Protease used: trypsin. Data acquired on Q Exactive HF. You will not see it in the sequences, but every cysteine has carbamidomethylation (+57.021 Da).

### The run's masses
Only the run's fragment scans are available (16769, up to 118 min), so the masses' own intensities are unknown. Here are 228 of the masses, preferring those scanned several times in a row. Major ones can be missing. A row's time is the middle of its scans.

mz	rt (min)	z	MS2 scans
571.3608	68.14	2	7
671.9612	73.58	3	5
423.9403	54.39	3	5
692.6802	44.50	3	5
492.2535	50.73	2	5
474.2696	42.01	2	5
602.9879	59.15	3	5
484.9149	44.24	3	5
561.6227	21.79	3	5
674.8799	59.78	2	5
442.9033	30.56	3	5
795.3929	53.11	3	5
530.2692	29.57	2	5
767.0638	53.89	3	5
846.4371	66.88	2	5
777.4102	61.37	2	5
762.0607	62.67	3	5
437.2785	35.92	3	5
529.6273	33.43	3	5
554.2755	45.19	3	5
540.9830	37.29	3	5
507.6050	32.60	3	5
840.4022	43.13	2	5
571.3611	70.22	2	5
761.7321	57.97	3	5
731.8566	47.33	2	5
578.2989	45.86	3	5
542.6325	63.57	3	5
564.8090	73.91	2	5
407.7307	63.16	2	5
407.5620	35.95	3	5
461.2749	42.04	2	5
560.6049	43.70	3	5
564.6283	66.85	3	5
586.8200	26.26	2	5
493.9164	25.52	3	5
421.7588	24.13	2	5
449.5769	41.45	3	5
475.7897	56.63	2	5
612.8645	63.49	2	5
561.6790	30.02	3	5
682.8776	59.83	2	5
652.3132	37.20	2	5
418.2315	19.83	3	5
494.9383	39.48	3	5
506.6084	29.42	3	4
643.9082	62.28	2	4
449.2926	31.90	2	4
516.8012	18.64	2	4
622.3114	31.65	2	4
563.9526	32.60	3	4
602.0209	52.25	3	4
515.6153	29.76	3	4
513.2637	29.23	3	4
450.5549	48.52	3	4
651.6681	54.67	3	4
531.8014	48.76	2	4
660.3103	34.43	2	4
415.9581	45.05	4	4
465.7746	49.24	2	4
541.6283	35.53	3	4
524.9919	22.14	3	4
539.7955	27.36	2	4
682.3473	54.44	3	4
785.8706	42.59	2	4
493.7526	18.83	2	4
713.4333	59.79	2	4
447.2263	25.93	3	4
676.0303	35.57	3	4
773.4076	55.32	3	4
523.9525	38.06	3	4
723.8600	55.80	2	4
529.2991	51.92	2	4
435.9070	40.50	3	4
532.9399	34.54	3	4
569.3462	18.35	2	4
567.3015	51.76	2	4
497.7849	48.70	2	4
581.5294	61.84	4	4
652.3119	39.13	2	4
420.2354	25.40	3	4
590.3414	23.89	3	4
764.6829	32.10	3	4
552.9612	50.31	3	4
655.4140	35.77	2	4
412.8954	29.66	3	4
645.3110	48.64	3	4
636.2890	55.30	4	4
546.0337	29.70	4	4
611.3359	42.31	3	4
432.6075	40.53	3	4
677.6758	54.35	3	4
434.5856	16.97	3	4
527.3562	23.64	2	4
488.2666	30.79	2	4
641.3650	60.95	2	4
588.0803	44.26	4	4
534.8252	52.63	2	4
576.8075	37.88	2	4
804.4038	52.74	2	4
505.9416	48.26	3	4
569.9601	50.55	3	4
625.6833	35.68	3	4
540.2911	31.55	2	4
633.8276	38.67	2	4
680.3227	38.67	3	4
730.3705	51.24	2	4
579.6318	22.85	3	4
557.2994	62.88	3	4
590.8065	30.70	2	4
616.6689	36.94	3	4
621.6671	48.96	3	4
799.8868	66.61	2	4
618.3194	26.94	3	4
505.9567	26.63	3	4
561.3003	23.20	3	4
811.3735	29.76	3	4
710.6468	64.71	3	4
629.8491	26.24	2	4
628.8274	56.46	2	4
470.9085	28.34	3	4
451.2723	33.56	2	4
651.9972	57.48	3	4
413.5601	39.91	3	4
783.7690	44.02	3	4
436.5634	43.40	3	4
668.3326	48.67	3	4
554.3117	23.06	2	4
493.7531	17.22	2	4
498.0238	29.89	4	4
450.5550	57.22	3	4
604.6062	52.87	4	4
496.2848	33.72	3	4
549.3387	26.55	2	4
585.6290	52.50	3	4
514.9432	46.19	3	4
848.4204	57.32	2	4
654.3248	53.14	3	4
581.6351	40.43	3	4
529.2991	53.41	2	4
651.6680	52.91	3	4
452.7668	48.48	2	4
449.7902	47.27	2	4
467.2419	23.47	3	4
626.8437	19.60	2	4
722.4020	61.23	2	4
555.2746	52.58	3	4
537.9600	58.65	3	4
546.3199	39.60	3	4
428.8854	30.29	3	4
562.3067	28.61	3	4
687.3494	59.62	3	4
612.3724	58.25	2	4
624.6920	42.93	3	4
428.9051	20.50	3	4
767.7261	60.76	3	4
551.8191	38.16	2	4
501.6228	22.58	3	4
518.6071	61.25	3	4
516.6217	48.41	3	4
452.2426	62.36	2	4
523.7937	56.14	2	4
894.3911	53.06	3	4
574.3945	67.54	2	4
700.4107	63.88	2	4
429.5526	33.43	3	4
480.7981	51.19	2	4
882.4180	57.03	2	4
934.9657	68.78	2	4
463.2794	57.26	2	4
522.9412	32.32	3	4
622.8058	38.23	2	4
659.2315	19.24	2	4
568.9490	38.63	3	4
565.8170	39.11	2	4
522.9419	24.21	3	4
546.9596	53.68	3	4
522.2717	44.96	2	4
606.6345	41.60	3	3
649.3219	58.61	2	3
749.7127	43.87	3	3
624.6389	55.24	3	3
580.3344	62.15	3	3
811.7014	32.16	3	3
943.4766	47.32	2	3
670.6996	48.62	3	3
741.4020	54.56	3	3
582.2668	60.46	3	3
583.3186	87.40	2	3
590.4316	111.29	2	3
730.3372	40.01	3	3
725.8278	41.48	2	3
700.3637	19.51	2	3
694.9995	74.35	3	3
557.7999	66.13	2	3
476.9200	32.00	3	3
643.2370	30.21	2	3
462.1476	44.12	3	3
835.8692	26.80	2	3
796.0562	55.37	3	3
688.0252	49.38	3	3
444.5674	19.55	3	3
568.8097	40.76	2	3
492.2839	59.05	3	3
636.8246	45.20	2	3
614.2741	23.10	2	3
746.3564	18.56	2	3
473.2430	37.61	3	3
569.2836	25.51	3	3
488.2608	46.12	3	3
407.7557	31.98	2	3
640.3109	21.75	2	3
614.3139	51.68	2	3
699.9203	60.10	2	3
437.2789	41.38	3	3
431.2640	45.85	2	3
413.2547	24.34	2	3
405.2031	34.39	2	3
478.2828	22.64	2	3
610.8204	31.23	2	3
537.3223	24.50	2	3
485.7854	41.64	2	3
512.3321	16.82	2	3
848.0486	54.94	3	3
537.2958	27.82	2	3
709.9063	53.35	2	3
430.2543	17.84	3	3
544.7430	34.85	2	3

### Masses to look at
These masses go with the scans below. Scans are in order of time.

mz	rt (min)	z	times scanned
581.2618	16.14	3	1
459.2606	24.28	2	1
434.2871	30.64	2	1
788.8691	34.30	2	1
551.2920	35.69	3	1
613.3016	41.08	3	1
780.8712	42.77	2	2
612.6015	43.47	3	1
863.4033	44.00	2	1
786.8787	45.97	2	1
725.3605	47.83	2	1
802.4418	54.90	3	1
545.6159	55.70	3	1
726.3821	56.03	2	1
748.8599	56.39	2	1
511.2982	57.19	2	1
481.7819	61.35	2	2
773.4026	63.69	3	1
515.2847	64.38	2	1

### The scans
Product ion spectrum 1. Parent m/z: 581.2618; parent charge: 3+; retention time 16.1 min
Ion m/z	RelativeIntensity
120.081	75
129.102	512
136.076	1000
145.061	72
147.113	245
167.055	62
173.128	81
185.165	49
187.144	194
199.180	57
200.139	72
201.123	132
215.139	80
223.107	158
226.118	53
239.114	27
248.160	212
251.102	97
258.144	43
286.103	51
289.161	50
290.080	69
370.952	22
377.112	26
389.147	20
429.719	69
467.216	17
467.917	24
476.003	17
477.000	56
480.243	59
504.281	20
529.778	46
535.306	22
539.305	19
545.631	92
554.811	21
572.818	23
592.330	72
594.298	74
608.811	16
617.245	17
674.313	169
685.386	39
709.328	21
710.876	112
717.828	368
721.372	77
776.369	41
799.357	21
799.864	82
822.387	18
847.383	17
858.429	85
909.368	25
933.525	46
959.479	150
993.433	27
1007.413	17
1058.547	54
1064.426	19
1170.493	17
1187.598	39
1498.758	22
Proposed peptide: GSYSCEVTHEGSTVTK
How sure: very high
Labelled peaks: 147.113 is y1, 248.160 is y2, 535.306 is y5, 592.330 is y6, 721.372 is y7, 858.429 is y8, 429.719 is y8^2, 959.479 is y9, 480.243 is y9^2, 1058.547 is y10, 529.778 is y10^2, 1187.598 is y11, 594.298 is y11^2, 674.313 is y12^2, 717.828 is y13^2, 799.357 is y14^2, 145.061 is b2, 129.102 is y1-H2O, 173.128 is internal VT-CO, 201.123 is internal VT, 223.107 is internal SY-CO, 239.114 is internal TH, 251.102 is internal SY, 290.080 is internal CE, 377.112 is internal SCE, 389.147 is internal CEV, 136.076 is imm(Y)

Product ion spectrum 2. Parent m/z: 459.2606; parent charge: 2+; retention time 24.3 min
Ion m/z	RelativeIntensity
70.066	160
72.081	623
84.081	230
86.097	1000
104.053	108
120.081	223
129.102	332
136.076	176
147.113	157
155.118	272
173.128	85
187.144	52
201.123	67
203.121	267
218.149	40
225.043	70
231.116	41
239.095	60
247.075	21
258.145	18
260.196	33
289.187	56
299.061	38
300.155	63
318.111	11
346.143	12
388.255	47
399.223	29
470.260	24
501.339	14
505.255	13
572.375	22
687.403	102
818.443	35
Proposed peptide: unassigned

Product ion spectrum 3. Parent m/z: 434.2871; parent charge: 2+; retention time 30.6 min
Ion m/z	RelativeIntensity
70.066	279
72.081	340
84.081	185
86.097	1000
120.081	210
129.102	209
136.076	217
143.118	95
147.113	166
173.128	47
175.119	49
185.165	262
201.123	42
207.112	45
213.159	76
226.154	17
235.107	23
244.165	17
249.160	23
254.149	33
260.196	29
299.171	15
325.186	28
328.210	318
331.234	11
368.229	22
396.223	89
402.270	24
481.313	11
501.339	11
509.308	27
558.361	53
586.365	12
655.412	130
Proposed peptide: VLPGVAAIK
How sure: very high
Labelled peaks: 147.113 is y1, 260.196 is y2, 331.234 is y3, 402.270 is y4, 501.339 is y5, 558.361 is y6, 655.412 is y7, 328.210 is y7^2, 213.159 is b2, 129.102 is y1-H2O, 185.165 is a2, 254.149 is internal PGV, 299.171 is internal GVAA, 325.186 is internal PGVA, 396.223 is internal PGVAA, 509.308 is internal PGVAAI, 70.066 is imm(P), 72.081 is imm(V), 84.081 is imm(K-NH3), 86.097 is imm(L/I)

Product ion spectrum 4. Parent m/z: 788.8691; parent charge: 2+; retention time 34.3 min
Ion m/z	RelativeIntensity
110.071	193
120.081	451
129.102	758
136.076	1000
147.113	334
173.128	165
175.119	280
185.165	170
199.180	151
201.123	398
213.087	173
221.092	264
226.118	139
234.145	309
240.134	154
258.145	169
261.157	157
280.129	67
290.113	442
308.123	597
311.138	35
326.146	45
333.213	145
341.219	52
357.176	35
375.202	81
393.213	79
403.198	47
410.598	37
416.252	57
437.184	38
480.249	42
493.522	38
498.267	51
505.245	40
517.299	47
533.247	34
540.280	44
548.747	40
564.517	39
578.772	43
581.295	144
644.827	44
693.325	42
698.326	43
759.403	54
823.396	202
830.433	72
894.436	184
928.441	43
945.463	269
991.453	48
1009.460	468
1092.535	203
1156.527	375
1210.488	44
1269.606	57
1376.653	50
Proposed peptide: YGSLFDANQTM[Oxidation]VSK
How sure: very high
Labelled peaks: 147.113 is y1, 234.145 is y2, 333.213 is y3, 480.249 is y4, 581.295 is y5, 823.396 is y7, 894.436 is y8, 1009.460 is y9, 1156.527 is y10, 578.772 is y10^2, 1269.606 is y11, 221.092 is b2, 308.123 is b3, 129.102 is y1-H2O, 416.252 is y4-CH4SO, 517.299 is y5-CH4SO, 759.403 is y7-CH4SO, 830.433 is y8-CH4SO, 945.463 is y9-CH4SO, 991.453 is y9-H2O, 1092.535 is y10-CH4SO, 698.326 is y13-H2O^2, 290.113 is b3-H2O, 403.198 is b4-H2O, 280.129 is a3, 173.128 is internal SL-CO, 201.123 is internal SL, 240.134 is internal GSL-H2O, 258.145 is internal GSL, 261.157 is internal LF, 120.081 is imm(F), 136.076 is imm(Y)

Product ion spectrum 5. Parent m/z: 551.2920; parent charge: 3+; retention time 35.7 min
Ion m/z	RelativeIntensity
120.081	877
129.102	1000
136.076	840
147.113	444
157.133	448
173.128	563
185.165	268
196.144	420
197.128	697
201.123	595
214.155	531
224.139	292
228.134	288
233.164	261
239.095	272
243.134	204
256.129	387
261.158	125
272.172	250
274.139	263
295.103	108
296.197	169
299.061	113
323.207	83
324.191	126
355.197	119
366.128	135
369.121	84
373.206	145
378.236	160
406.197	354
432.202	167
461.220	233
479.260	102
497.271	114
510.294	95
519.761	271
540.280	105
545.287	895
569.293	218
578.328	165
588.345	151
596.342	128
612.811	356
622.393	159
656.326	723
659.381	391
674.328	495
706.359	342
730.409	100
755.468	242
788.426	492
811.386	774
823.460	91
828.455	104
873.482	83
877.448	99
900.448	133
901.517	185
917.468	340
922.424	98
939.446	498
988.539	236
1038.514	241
Proposed peptide: QLVSSVVQHELCPR
How sure: very high
Labelled peaks: 272.172 is y2, 432.202 is y3, 545.287 is y4, 674.328 is y5, 811.386 is y6, 406.197 is y6^2, 939.446 is y7, 1038.514 is y8, 519.761 is y8^2, 569.293 is y9^2, 612.811 is y10^2, 656.326 is y11^2, 922.424 is y7-NH3, 461.220 is y7-H2O^2, 224.139 is b2-H2O, 323.207 is b3-H2O, 324.191 is b3-NH3, 497.271 is b5-H2O, 596.342 is b6-H2O, 823.460 is b8-H2O, 214.155 is a2, 256.129 is internal VSS-H2O, 274.139 is internal VSS, 373.206 is internal VSSV

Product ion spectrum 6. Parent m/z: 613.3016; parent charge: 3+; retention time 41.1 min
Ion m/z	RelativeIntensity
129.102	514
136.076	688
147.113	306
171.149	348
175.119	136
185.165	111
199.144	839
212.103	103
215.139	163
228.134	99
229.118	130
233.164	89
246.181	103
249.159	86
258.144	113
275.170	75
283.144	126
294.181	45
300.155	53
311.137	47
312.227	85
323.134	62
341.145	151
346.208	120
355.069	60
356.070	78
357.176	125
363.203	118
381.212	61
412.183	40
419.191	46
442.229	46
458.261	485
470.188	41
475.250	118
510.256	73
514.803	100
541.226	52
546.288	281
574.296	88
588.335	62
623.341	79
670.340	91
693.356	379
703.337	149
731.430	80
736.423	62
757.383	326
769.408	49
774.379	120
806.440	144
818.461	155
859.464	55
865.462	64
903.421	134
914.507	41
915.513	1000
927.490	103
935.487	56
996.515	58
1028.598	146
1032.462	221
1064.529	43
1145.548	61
Proposed peptide: KAYPNEAEELFAEAQK
How sure: very high
Labelled peaks: 147.113 is y1, 275.170 is y2, 346.208 is y3, 475.250 is y4, 546.288 is y5, 693.356 is y6, 806.440 is y7, 935.487 is y8, 1064.529 is y9, 363.203 is b3, 574.296 is b5, 703.337 is b6, 774.379 is b7, 903.421 is b8, 1032.462 is b9, 1145.548 is b10, 129.102 is y1-H2O, 258.144 is y2-NH3, 323.134 is internal PNE-H2O, 341.145 is internal PNE, 412.183 is internal PNEA, 419.191 is internal FAEA, 541.226 is internal PNEAE, 136.076 is imm(Y)

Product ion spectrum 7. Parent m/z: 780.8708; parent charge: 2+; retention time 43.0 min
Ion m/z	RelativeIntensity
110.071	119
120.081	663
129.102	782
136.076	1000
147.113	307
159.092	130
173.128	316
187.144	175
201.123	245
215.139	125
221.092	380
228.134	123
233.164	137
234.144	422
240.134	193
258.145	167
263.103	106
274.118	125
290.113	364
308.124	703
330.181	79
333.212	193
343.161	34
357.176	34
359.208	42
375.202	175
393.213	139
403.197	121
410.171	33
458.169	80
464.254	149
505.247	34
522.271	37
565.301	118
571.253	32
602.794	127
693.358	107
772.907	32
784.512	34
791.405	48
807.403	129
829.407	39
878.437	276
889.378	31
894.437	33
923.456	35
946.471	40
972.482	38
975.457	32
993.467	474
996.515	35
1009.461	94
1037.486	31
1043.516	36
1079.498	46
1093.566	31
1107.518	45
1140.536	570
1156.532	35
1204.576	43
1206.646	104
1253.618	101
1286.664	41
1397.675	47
Compared with scan 4, this peptide measures about 16.00 Da lighter. Shared peaks include that scan's b2, b3, y1, y2 and y3. Shifted by that mass: that scan's y4 to 464.254, y5 to 565.301, y7 to 807.403, y8 to 878.437, y9 to 993.467.
Proposed peptide: YGSLFDANQTMVSK
How sure: very high
Labelled peaks: 147.113 is y1, 234.144 is y2, 333.212 is y3, 464.254 is y4, 565.301 is y5, 693.358 is y6, 807.403 is y7, 878.437 is y8, 993.467 is y9, 1140.536 is y10, 1253.618 is y11, 1397.675 is y13, 221.092 is b2, 308.124 is b3, 129.102 is y1-H2O, 975.457 is y9-H2O, 290.113 is b3-H2O, 403.197 is b4-H2O, 173.128 is internal SL-CO, 201.123 is internal SL, 240.134 is internal GSL-H2O, 258.145 is internal GSL, 263.103 is internal FD, 120.081 is imm(F), 136.076 is imm(Y)

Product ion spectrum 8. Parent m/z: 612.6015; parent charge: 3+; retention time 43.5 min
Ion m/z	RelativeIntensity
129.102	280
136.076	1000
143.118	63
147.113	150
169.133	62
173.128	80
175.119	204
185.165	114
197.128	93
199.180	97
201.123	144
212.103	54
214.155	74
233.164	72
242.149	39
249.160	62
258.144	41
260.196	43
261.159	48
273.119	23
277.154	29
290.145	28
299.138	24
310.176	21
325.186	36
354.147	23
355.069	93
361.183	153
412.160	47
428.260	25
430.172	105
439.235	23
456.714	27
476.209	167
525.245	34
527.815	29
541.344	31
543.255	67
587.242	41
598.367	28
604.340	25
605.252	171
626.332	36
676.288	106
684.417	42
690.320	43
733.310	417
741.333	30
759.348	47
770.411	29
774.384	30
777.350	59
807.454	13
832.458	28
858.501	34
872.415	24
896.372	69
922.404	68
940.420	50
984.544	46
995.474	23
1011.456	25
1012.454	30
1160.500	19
Proposed peptide: EYHLFSYYGAEDADR
How sure: very high
Labelled peaks: 175.119 is y1, 290.145 is y2, 361.183 is y3, 476.209 is y4, 605.252 is y5, 676.288 is y6, 733.310 is y7, 896.372 is y8, 430.172 is b3, 543.255 is b4, 690.320 is b5, 777.350 is b6, 940.420 is b7, 1160.500 is b9, 273.119 is y2-NH3, 587.242 is y5-H2O, 412.160 is b3-H2O, 525.245 is b4-H2O, 759.348 is b6-H2O, 922.404 is b7-H2O, 233.164 is internal LF-CO, 261.159 is internal LF, 136.076 is imm(Y)

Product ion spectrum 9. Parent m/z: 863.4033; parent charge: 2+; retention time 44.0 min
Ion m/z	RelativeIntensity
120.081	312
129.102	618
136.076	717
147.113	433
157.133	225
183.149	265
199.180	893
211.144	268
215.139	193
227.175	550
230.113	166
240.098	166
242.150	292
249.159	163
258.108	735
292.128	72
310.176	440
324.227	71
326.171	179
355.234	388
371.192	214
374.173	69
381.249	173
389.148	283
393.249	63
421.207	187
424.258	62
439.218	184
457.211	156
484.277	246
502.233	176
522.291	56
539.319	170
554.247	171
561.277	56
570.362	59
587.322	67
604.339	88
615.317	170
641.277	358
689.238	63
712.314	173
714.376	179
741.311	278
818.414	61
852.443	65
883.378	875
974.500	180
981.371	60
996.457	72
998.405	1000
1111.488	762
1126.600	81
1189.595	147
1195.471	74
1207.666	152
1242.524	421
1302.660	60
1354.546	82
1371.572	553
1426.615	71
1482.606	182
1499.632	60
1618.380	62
Proposed peptide: LLQEMIDGNASDEYK
How sure: very high
Labelled peaks: 147.113 is y1, 310.176 is y2, 439.218 is y3, 554.247 is y4, 641.277 is y5, 712.314 is y6, 883.378 is y8, 998.405 is y9, 1111.488 is y10, 1242.524 is y11, 1371.572 is y12, 1499.632 is y13, 227.175 is b2, 355.234 is b3, 484.277 is b4, 615.317 is b5, 129.102 is y1-H2O, 421.207 is y3-H2O, 981.371 is y9-NH3, 1354.546 is y12-NH3, 1482.606 is y13-NH3, 741.311 is y13-H2O^2, 199.180 is a2, 587.322 is a5, 230.113 is internal QE-CO, 240.098 is internal QE-H2O, 242.150 is internal LQ, 258.108 is internal QE, 371.192 is internal LQE, 374.173 is internal EMI, 389.148 is internal QEM, 502.233 is internal LQEM, 136.076 is imm(Y)

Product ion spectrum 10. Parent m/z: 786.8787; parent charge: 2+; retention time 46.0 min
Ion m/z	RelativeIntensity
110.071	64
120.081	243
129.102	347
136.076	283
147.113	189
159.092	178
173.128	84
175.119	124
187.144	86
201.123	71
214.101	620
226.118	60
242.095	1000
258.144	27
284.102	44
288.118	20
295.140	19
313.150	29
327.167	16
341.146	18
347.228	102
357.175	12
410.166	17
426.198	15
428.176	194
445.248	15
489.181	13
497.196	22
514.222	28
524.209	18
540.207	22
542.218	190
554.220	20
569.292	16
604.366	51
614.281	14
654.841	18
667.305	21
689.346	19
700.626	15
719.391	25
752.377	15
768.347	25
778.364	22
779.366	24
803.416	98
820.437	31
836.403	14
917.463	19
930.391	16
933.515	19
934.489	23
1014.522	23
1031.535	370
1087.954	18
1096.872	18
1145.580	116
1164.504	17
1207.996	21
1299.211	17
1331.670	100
Proposed peptide: no reliable match

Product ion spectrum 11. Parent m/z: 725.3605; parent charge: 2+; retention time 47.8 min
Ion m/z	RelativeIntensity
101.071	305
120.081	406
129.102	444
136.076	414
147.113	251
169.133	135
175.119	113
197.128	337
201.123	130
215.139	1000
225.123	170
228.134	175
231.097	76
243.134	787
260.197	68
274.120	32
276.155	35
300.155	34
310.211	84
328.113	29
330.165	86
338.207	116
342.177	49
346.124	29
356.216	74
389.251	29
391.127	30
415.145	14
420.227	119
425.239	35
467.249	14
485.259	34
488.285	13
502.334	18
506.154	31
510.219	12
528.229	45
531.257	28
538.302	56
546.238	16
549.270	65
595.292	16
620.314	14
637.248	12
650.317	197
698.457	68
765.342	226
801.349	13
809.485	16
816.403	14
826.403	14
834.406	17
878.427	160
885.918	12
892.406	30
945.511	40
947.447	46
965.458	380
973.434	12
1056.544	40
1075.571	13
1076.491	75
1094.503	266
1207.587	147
Proposed peptide: ELLESLDTECIK
How sure: very high
Labelled peaks: 147.113 is y1, 260.197 is y2, 420.227 is y3, 549.270 is y4, 650.317 is y5, 765.342 is y6, 878.427 is y7, 965.458 is y8, 1094.503 is y9, 1207.587 is y10, 243.134 is b2, 356.216 is b3, 485.259 is b4, 129.102 is y1-H2O, 531.257 is y4-H2O, 947.447 is y8-H2O, 1076.491 is y9-H2O, 595.292 is y10-H2O^2, 225.123 is b2-H2O, 338.207 is b3-H2O, 467.249 is b4-H2O, 215.139 is a2, 201.123 is internal SL, 231.097 is internal TE, 274.120 is internal CI, 328.113 is internal DTE-H2O, 330.165 is internal LES, 346.124 is internal DTE, 391.127 is internal TEC, 506.154 is internal DTEC

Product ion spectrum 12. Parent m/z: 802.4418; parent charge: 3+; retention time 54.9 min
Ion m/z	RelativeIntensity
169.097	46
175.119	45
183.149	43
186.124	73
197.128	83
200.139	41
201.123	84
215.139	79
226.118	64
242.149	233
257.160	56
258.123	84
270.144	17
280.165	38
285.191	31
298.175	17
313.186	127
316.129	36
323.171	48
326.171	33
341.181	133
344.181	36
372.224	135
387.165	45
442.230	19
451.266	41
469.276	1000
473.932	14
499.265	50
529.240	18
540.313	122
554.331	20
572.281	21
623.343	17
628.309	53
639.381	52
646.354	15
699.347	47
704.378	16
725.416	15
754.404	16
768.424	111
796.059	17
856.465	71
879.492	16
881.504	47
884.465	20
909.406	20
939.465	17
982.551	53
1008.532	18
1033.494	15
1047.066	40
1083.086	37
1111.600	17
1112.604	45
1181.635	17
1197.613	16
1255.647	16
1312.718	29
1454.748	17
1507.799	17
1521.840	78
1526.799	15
Proposed peptide: AAVAWEAGKPLSIETIEVAPPQK
How sure: very high
Labelled peaks: 372.224 is y3, 469.276 is y4, 540.313 is y5, 639.381 is y6, 768.424 is y7, 881.504 is y8, 982.551 is y9, 1111.600 is y10, 1521.840 is y14, 1047.066 is y19^2, 242.149 is b3, 313.186 is b4, 499.265 is b5, 628.309 is b6, 699.347 is b7, 884.465 is b9, 1181.635 is b12, 257.160 is y2-H2O, 451.266 is y4-H2O, 1008.532 is b20-H2O^2, 285.191 is a4, 856.465 is a9, 169.097 is internal AP, 186.124 is internal GK, 197.128 is internal TI-H2O, 201.123 is internal LS, 215.139 is internal TI, 226.118 is internal PQ, 258.123 is internal AW, 280.165 is internal PLS-H2O, 298.175 is internal PLS, 316.129 is internal WE, 323.171 is internal PPQ, 326.171 is internal IET-H2O, 344.181 is internal IET, 387.165 is internal AWE

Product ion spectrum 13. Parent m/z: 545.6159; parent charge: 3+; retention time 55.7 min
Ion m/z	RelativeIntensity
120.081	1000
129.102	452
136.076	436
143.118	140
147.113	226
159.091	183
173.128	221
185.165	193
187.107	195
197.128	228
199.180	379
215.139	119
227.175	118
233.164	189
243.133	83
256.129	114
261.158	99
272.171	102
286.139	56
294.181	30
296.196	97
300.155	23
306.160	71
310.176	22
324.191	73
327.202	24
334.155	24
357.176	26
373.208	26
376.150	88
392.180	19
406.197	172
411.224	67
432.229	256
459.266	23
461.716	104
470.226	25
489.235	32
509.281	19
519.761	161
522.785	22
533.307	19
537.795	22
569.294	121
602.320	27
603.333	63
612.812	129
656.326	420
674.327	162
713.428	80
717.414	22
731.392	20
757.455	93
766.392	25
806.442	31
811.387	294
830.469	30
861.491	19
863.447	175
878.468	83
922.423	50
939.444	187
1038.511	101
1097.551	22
Compared with scan 5, this peptide measures about 17.03 Da lighter. Shared peaks include scan 5's y6, y6^2, y7, y8, y8^2, y9^2, y10^2 and y11^2.
Proposed peptide: [Gln->pyro-Glu]-QLVSSVVQHELCPR
How sure: very high
Labelled peaks: 272.171 is y2, 674.327 is y5, 811.387 is y6, 406.197 is y6^2, 939.444 is y7, 470.226 is y7^2, 1038.511 is y8, 519.761 is y8^2, 569.294 is y9^2, 612.812 is y10^2, 656.326 is y11^2, 324.191 is b3, 411.224 is b4, 602.320 is b11^2, 922.423 is y7-NH3, 461.716 is y7-NH3^2, 806.442 is b8-H2O, 197.128 is a2, 296.196 is a3, 327.202 is internal VVQ, 373.208 is internal VSSV

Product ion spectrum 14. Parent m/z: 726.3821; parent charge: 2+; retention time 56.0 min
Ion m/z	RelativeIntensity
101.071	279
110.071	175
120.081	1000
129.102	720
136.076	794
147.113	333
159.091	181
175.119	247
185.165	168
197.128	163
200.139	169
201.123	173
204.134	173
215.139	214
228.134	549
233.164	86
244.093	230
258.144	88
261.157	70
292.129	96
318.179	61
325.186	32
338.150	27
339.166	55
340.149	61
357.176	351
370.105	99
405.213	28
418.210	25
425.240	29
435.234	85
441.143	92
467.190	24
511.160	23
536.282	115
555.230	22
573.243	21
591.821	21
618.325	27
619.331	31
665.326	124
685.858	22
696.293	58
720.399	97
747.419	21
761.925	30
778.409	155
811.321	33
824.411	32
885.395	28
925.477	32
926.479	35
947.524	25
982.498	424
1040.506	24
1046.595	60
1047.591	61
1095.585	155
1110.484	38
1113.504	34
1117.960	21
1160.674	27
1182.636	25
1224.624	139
Proposed peptide: INELGFIQ[Deamidated]TPYR
How sure: very high
Labelled peaks: 175.119 is y1, 435.234 is y3, 536.282 is y4, 665.326 is y5, 778.409 is y6, 925.477 is y7, 982.498 is y8, 1095.585 is y9, 1224.624 is y10, 228.134 is b2, 357.176 is b3, 418.210 is y3-NH3, 339.166 is b3-H2O, 340.149 is b3-NH3, 200.139 is a2, 233.164 is internal FI-CO, 244.093 is internal NE, 261.157 is internal FI, 318.179 is internal LGF, 120.081 is imm(F), 136.076 is imm(Y), 926.479 is y7 13C

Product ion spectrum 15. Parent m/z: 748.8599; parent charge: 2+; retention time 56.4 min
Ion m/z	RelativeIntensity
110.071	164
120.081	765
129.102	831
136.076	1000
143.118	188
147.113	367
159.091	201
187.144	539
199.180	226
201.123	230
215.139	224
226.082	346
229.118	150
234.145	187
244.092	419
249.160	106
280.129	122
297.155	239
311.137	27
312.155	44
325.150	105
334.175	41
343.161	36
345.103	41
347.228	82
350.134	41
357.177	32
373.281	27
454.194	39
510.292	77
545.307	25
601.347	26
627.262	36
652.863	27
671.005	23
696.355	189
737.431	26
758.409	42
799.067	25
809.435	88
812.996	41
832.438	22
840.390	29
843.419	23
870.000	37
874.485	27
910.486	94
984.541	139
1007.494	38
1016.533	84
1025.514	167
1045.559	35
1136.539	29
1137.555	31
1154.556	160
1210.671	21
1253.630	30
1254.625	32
Proposed peptide: ENVEDTLGEYLSK
How sure: very high
Labelled peaks: 147.113 is y1, 234.145 is y2, 347.228 is y3, 510.292 is y4, 696.355 is y6, 809.435 is y7, 910.486 is y8, 1025.514 is y9, 1154.556 is y10, 1253.630 is y11, 244.092 is b2, 343.161 is b3, 129.102 is y1-H2O, 1007.494 is y9-H2O, 1136.539 is y10-H2O, 226.082 is b2-H2O, 325.150 is b3-H2O, 454.194 is b4-H2O, 187.144 is internal TL-CO, 201.123 is internal LS, 215.139 is internal TL, 229.118 is internal VE, 350.134 is internal GEY, 136.076 is imm(Y), 1254.625 is y11 13C

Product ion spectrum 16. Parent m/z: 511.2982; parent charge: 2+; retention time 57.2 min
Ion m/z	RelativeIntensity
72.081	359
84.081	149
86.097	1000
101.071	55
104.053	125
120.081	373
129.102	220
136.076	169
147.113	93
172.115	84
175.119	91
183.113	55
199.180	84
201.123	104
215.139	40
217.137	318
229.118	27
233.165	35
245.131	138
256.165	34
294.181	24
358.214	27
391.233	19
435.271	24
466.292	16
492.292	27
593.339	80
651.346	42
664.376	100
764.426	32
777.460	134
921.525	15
Proposed peptide: MLLATGFLR
How sure: very high
Labelled peaks: 175.119 is y1, 435.271 is y3, 492.292 is y4, 593.339 is y5, 664.376 is y6, 777.460 is y7, 245.131 is b2, 358.214 is b3, 217.137 is a2, 86.097 is imm(L/I), 104.053 is imm(M), 120.081 is imm(F)

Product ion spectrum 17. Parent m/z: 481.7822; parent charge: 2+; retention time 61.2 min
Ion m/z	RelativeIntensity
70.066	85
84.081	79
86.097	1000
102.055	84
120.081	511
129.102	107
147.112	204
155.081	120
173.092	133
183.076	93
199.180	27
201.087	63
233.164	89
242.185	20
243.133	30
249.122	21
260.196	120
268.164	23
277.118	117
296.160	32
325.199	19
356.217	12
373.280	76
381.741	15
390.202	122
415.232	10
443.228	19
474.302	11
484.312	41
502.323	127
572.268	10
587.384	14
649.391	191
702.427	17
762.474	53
Proposed peptide: AELFEILK
How sure: high
Also possible: EALFEILK [very low]
The peaks leave doubt about the order of one residue pair.
Labelled peaks, assuming the first: 147.112 is y1, 260.196 is y2, 373.280 is y3, 502.323 is y4, 649.391 is y5, 325.199 is y5^2, 762.474 is y6, 381.741 is y6^2, 201.087 is b2, 129.102 is y1-H2O, 242.185 is y2-H2O, 484.312 is y4-H2O, 183.076 is b2-H2O, 296.160 is b3-H2O, 443.228 is b4-H2O, 572.268 is b5-H2O, 173.092 is a2, 243.133 is internal EL, 249.122 is internal FE-CO, 277.118 is internal FE, 356.217 is internal EIL, 390.202 is internal ELF, 84.081 is imm(K-NH3), 86.097 is imm(L/I), 102.055 is imm(E), 120.081 is imm(F)

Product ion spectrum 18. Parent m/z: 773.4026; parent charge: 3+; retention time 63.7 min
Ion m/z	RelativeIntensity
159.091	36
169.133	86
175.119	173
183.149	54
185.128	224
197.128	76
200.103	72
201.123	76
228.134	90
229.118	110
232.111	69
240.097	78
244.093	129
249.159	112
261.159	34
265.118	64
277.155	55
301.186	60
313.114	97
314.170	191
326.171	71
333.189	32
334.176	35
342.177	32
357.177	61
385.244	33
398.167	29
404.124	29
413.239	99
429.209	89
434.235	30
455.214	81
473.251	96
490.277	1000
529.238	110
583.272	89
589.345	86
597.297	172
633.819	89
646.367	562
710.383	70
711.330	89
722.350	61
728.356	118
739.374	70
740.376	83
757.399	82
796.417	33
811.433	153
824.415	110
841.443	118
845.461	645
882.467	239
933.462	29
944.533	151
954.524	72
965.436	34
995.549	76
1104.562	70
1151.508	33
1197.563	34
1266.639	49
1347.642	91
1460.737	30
Proposed peptide: QSQANPLPVEEQIATIYTGTR via the M+2 peak
How sure: very high
Labelled peaks: 175.119 is y1, 333.189 is y3, 434.235 is y4, 597.297 is y5, 710.383 is y6, 811.433 is y7, 882.467 is y8, 995.549 is y9, 529.238 is b5, 739.374 is b7, 398.167 is b4-NH3, 722.350 is b7-NH3, 740.376 is b7 13C

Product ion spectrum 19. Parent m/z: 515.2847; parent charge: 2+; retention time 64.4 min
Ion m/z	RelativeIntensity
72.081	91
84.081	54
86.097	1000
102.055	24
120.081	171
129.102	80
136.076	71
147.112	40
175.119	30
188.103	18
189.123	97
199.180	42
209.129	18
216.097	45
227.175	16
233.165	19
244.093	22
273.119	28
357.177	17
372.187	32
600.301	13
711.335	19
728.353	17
Proposed peptide: NTGVLDQIIG
How sure: very high
Labelled peaks: 189.123 is y2, 216.097 is b2, 273.119 is b3, 372.187 is b4, 600.301 is b6, 728.353 is b7, 711.335 is b7-NH3, 188.103 is a2, 199.180 is internal II-CO, 227.175 is internal II, 244.093 is internal DQ, 357.177 is internal LDQ, 72.081 is imm(V), 86.097 is imm(L/I)

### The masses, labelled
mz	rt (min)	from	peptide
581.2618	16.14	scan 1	GSYSCEVTHEGSTVTK
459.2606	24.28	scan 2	unlabelled
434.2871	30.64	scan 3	VLPGVAAIK
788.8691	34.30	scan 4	YGSLFDANQTM[Oxidation]VSK
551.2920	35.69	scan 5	QLVSSVVQHELCPR
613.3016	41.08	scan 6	KAYPNEAEELFAEAQK
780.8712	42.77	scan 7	YGSLFDANQTMVSK
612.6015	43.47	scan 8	EYHLFSYYGAEDADR
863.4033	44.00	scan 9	LLQEMIDGNASDEYK
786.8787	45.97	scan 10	unlabelled
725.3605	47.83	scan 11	ELLESLDTECIK
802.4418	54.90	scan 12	AAVAWEAGKPLSIETIEVAPPQK
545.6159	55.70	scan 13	[Gln->pyro-Glu]-QLVSSVVQHELCPR
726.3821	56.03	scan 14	INELGFIQ[Deamidated]TPYR
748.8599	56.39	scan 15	ENVEDTLGEYLSK
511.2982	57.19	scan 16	MLLATGFLR
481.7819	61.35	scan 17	AELFEILK
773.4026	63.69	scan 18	QSQANPLPVEEQIATIYTGTR via the M+2 peak
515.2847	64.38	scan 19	NTGVLDQIIG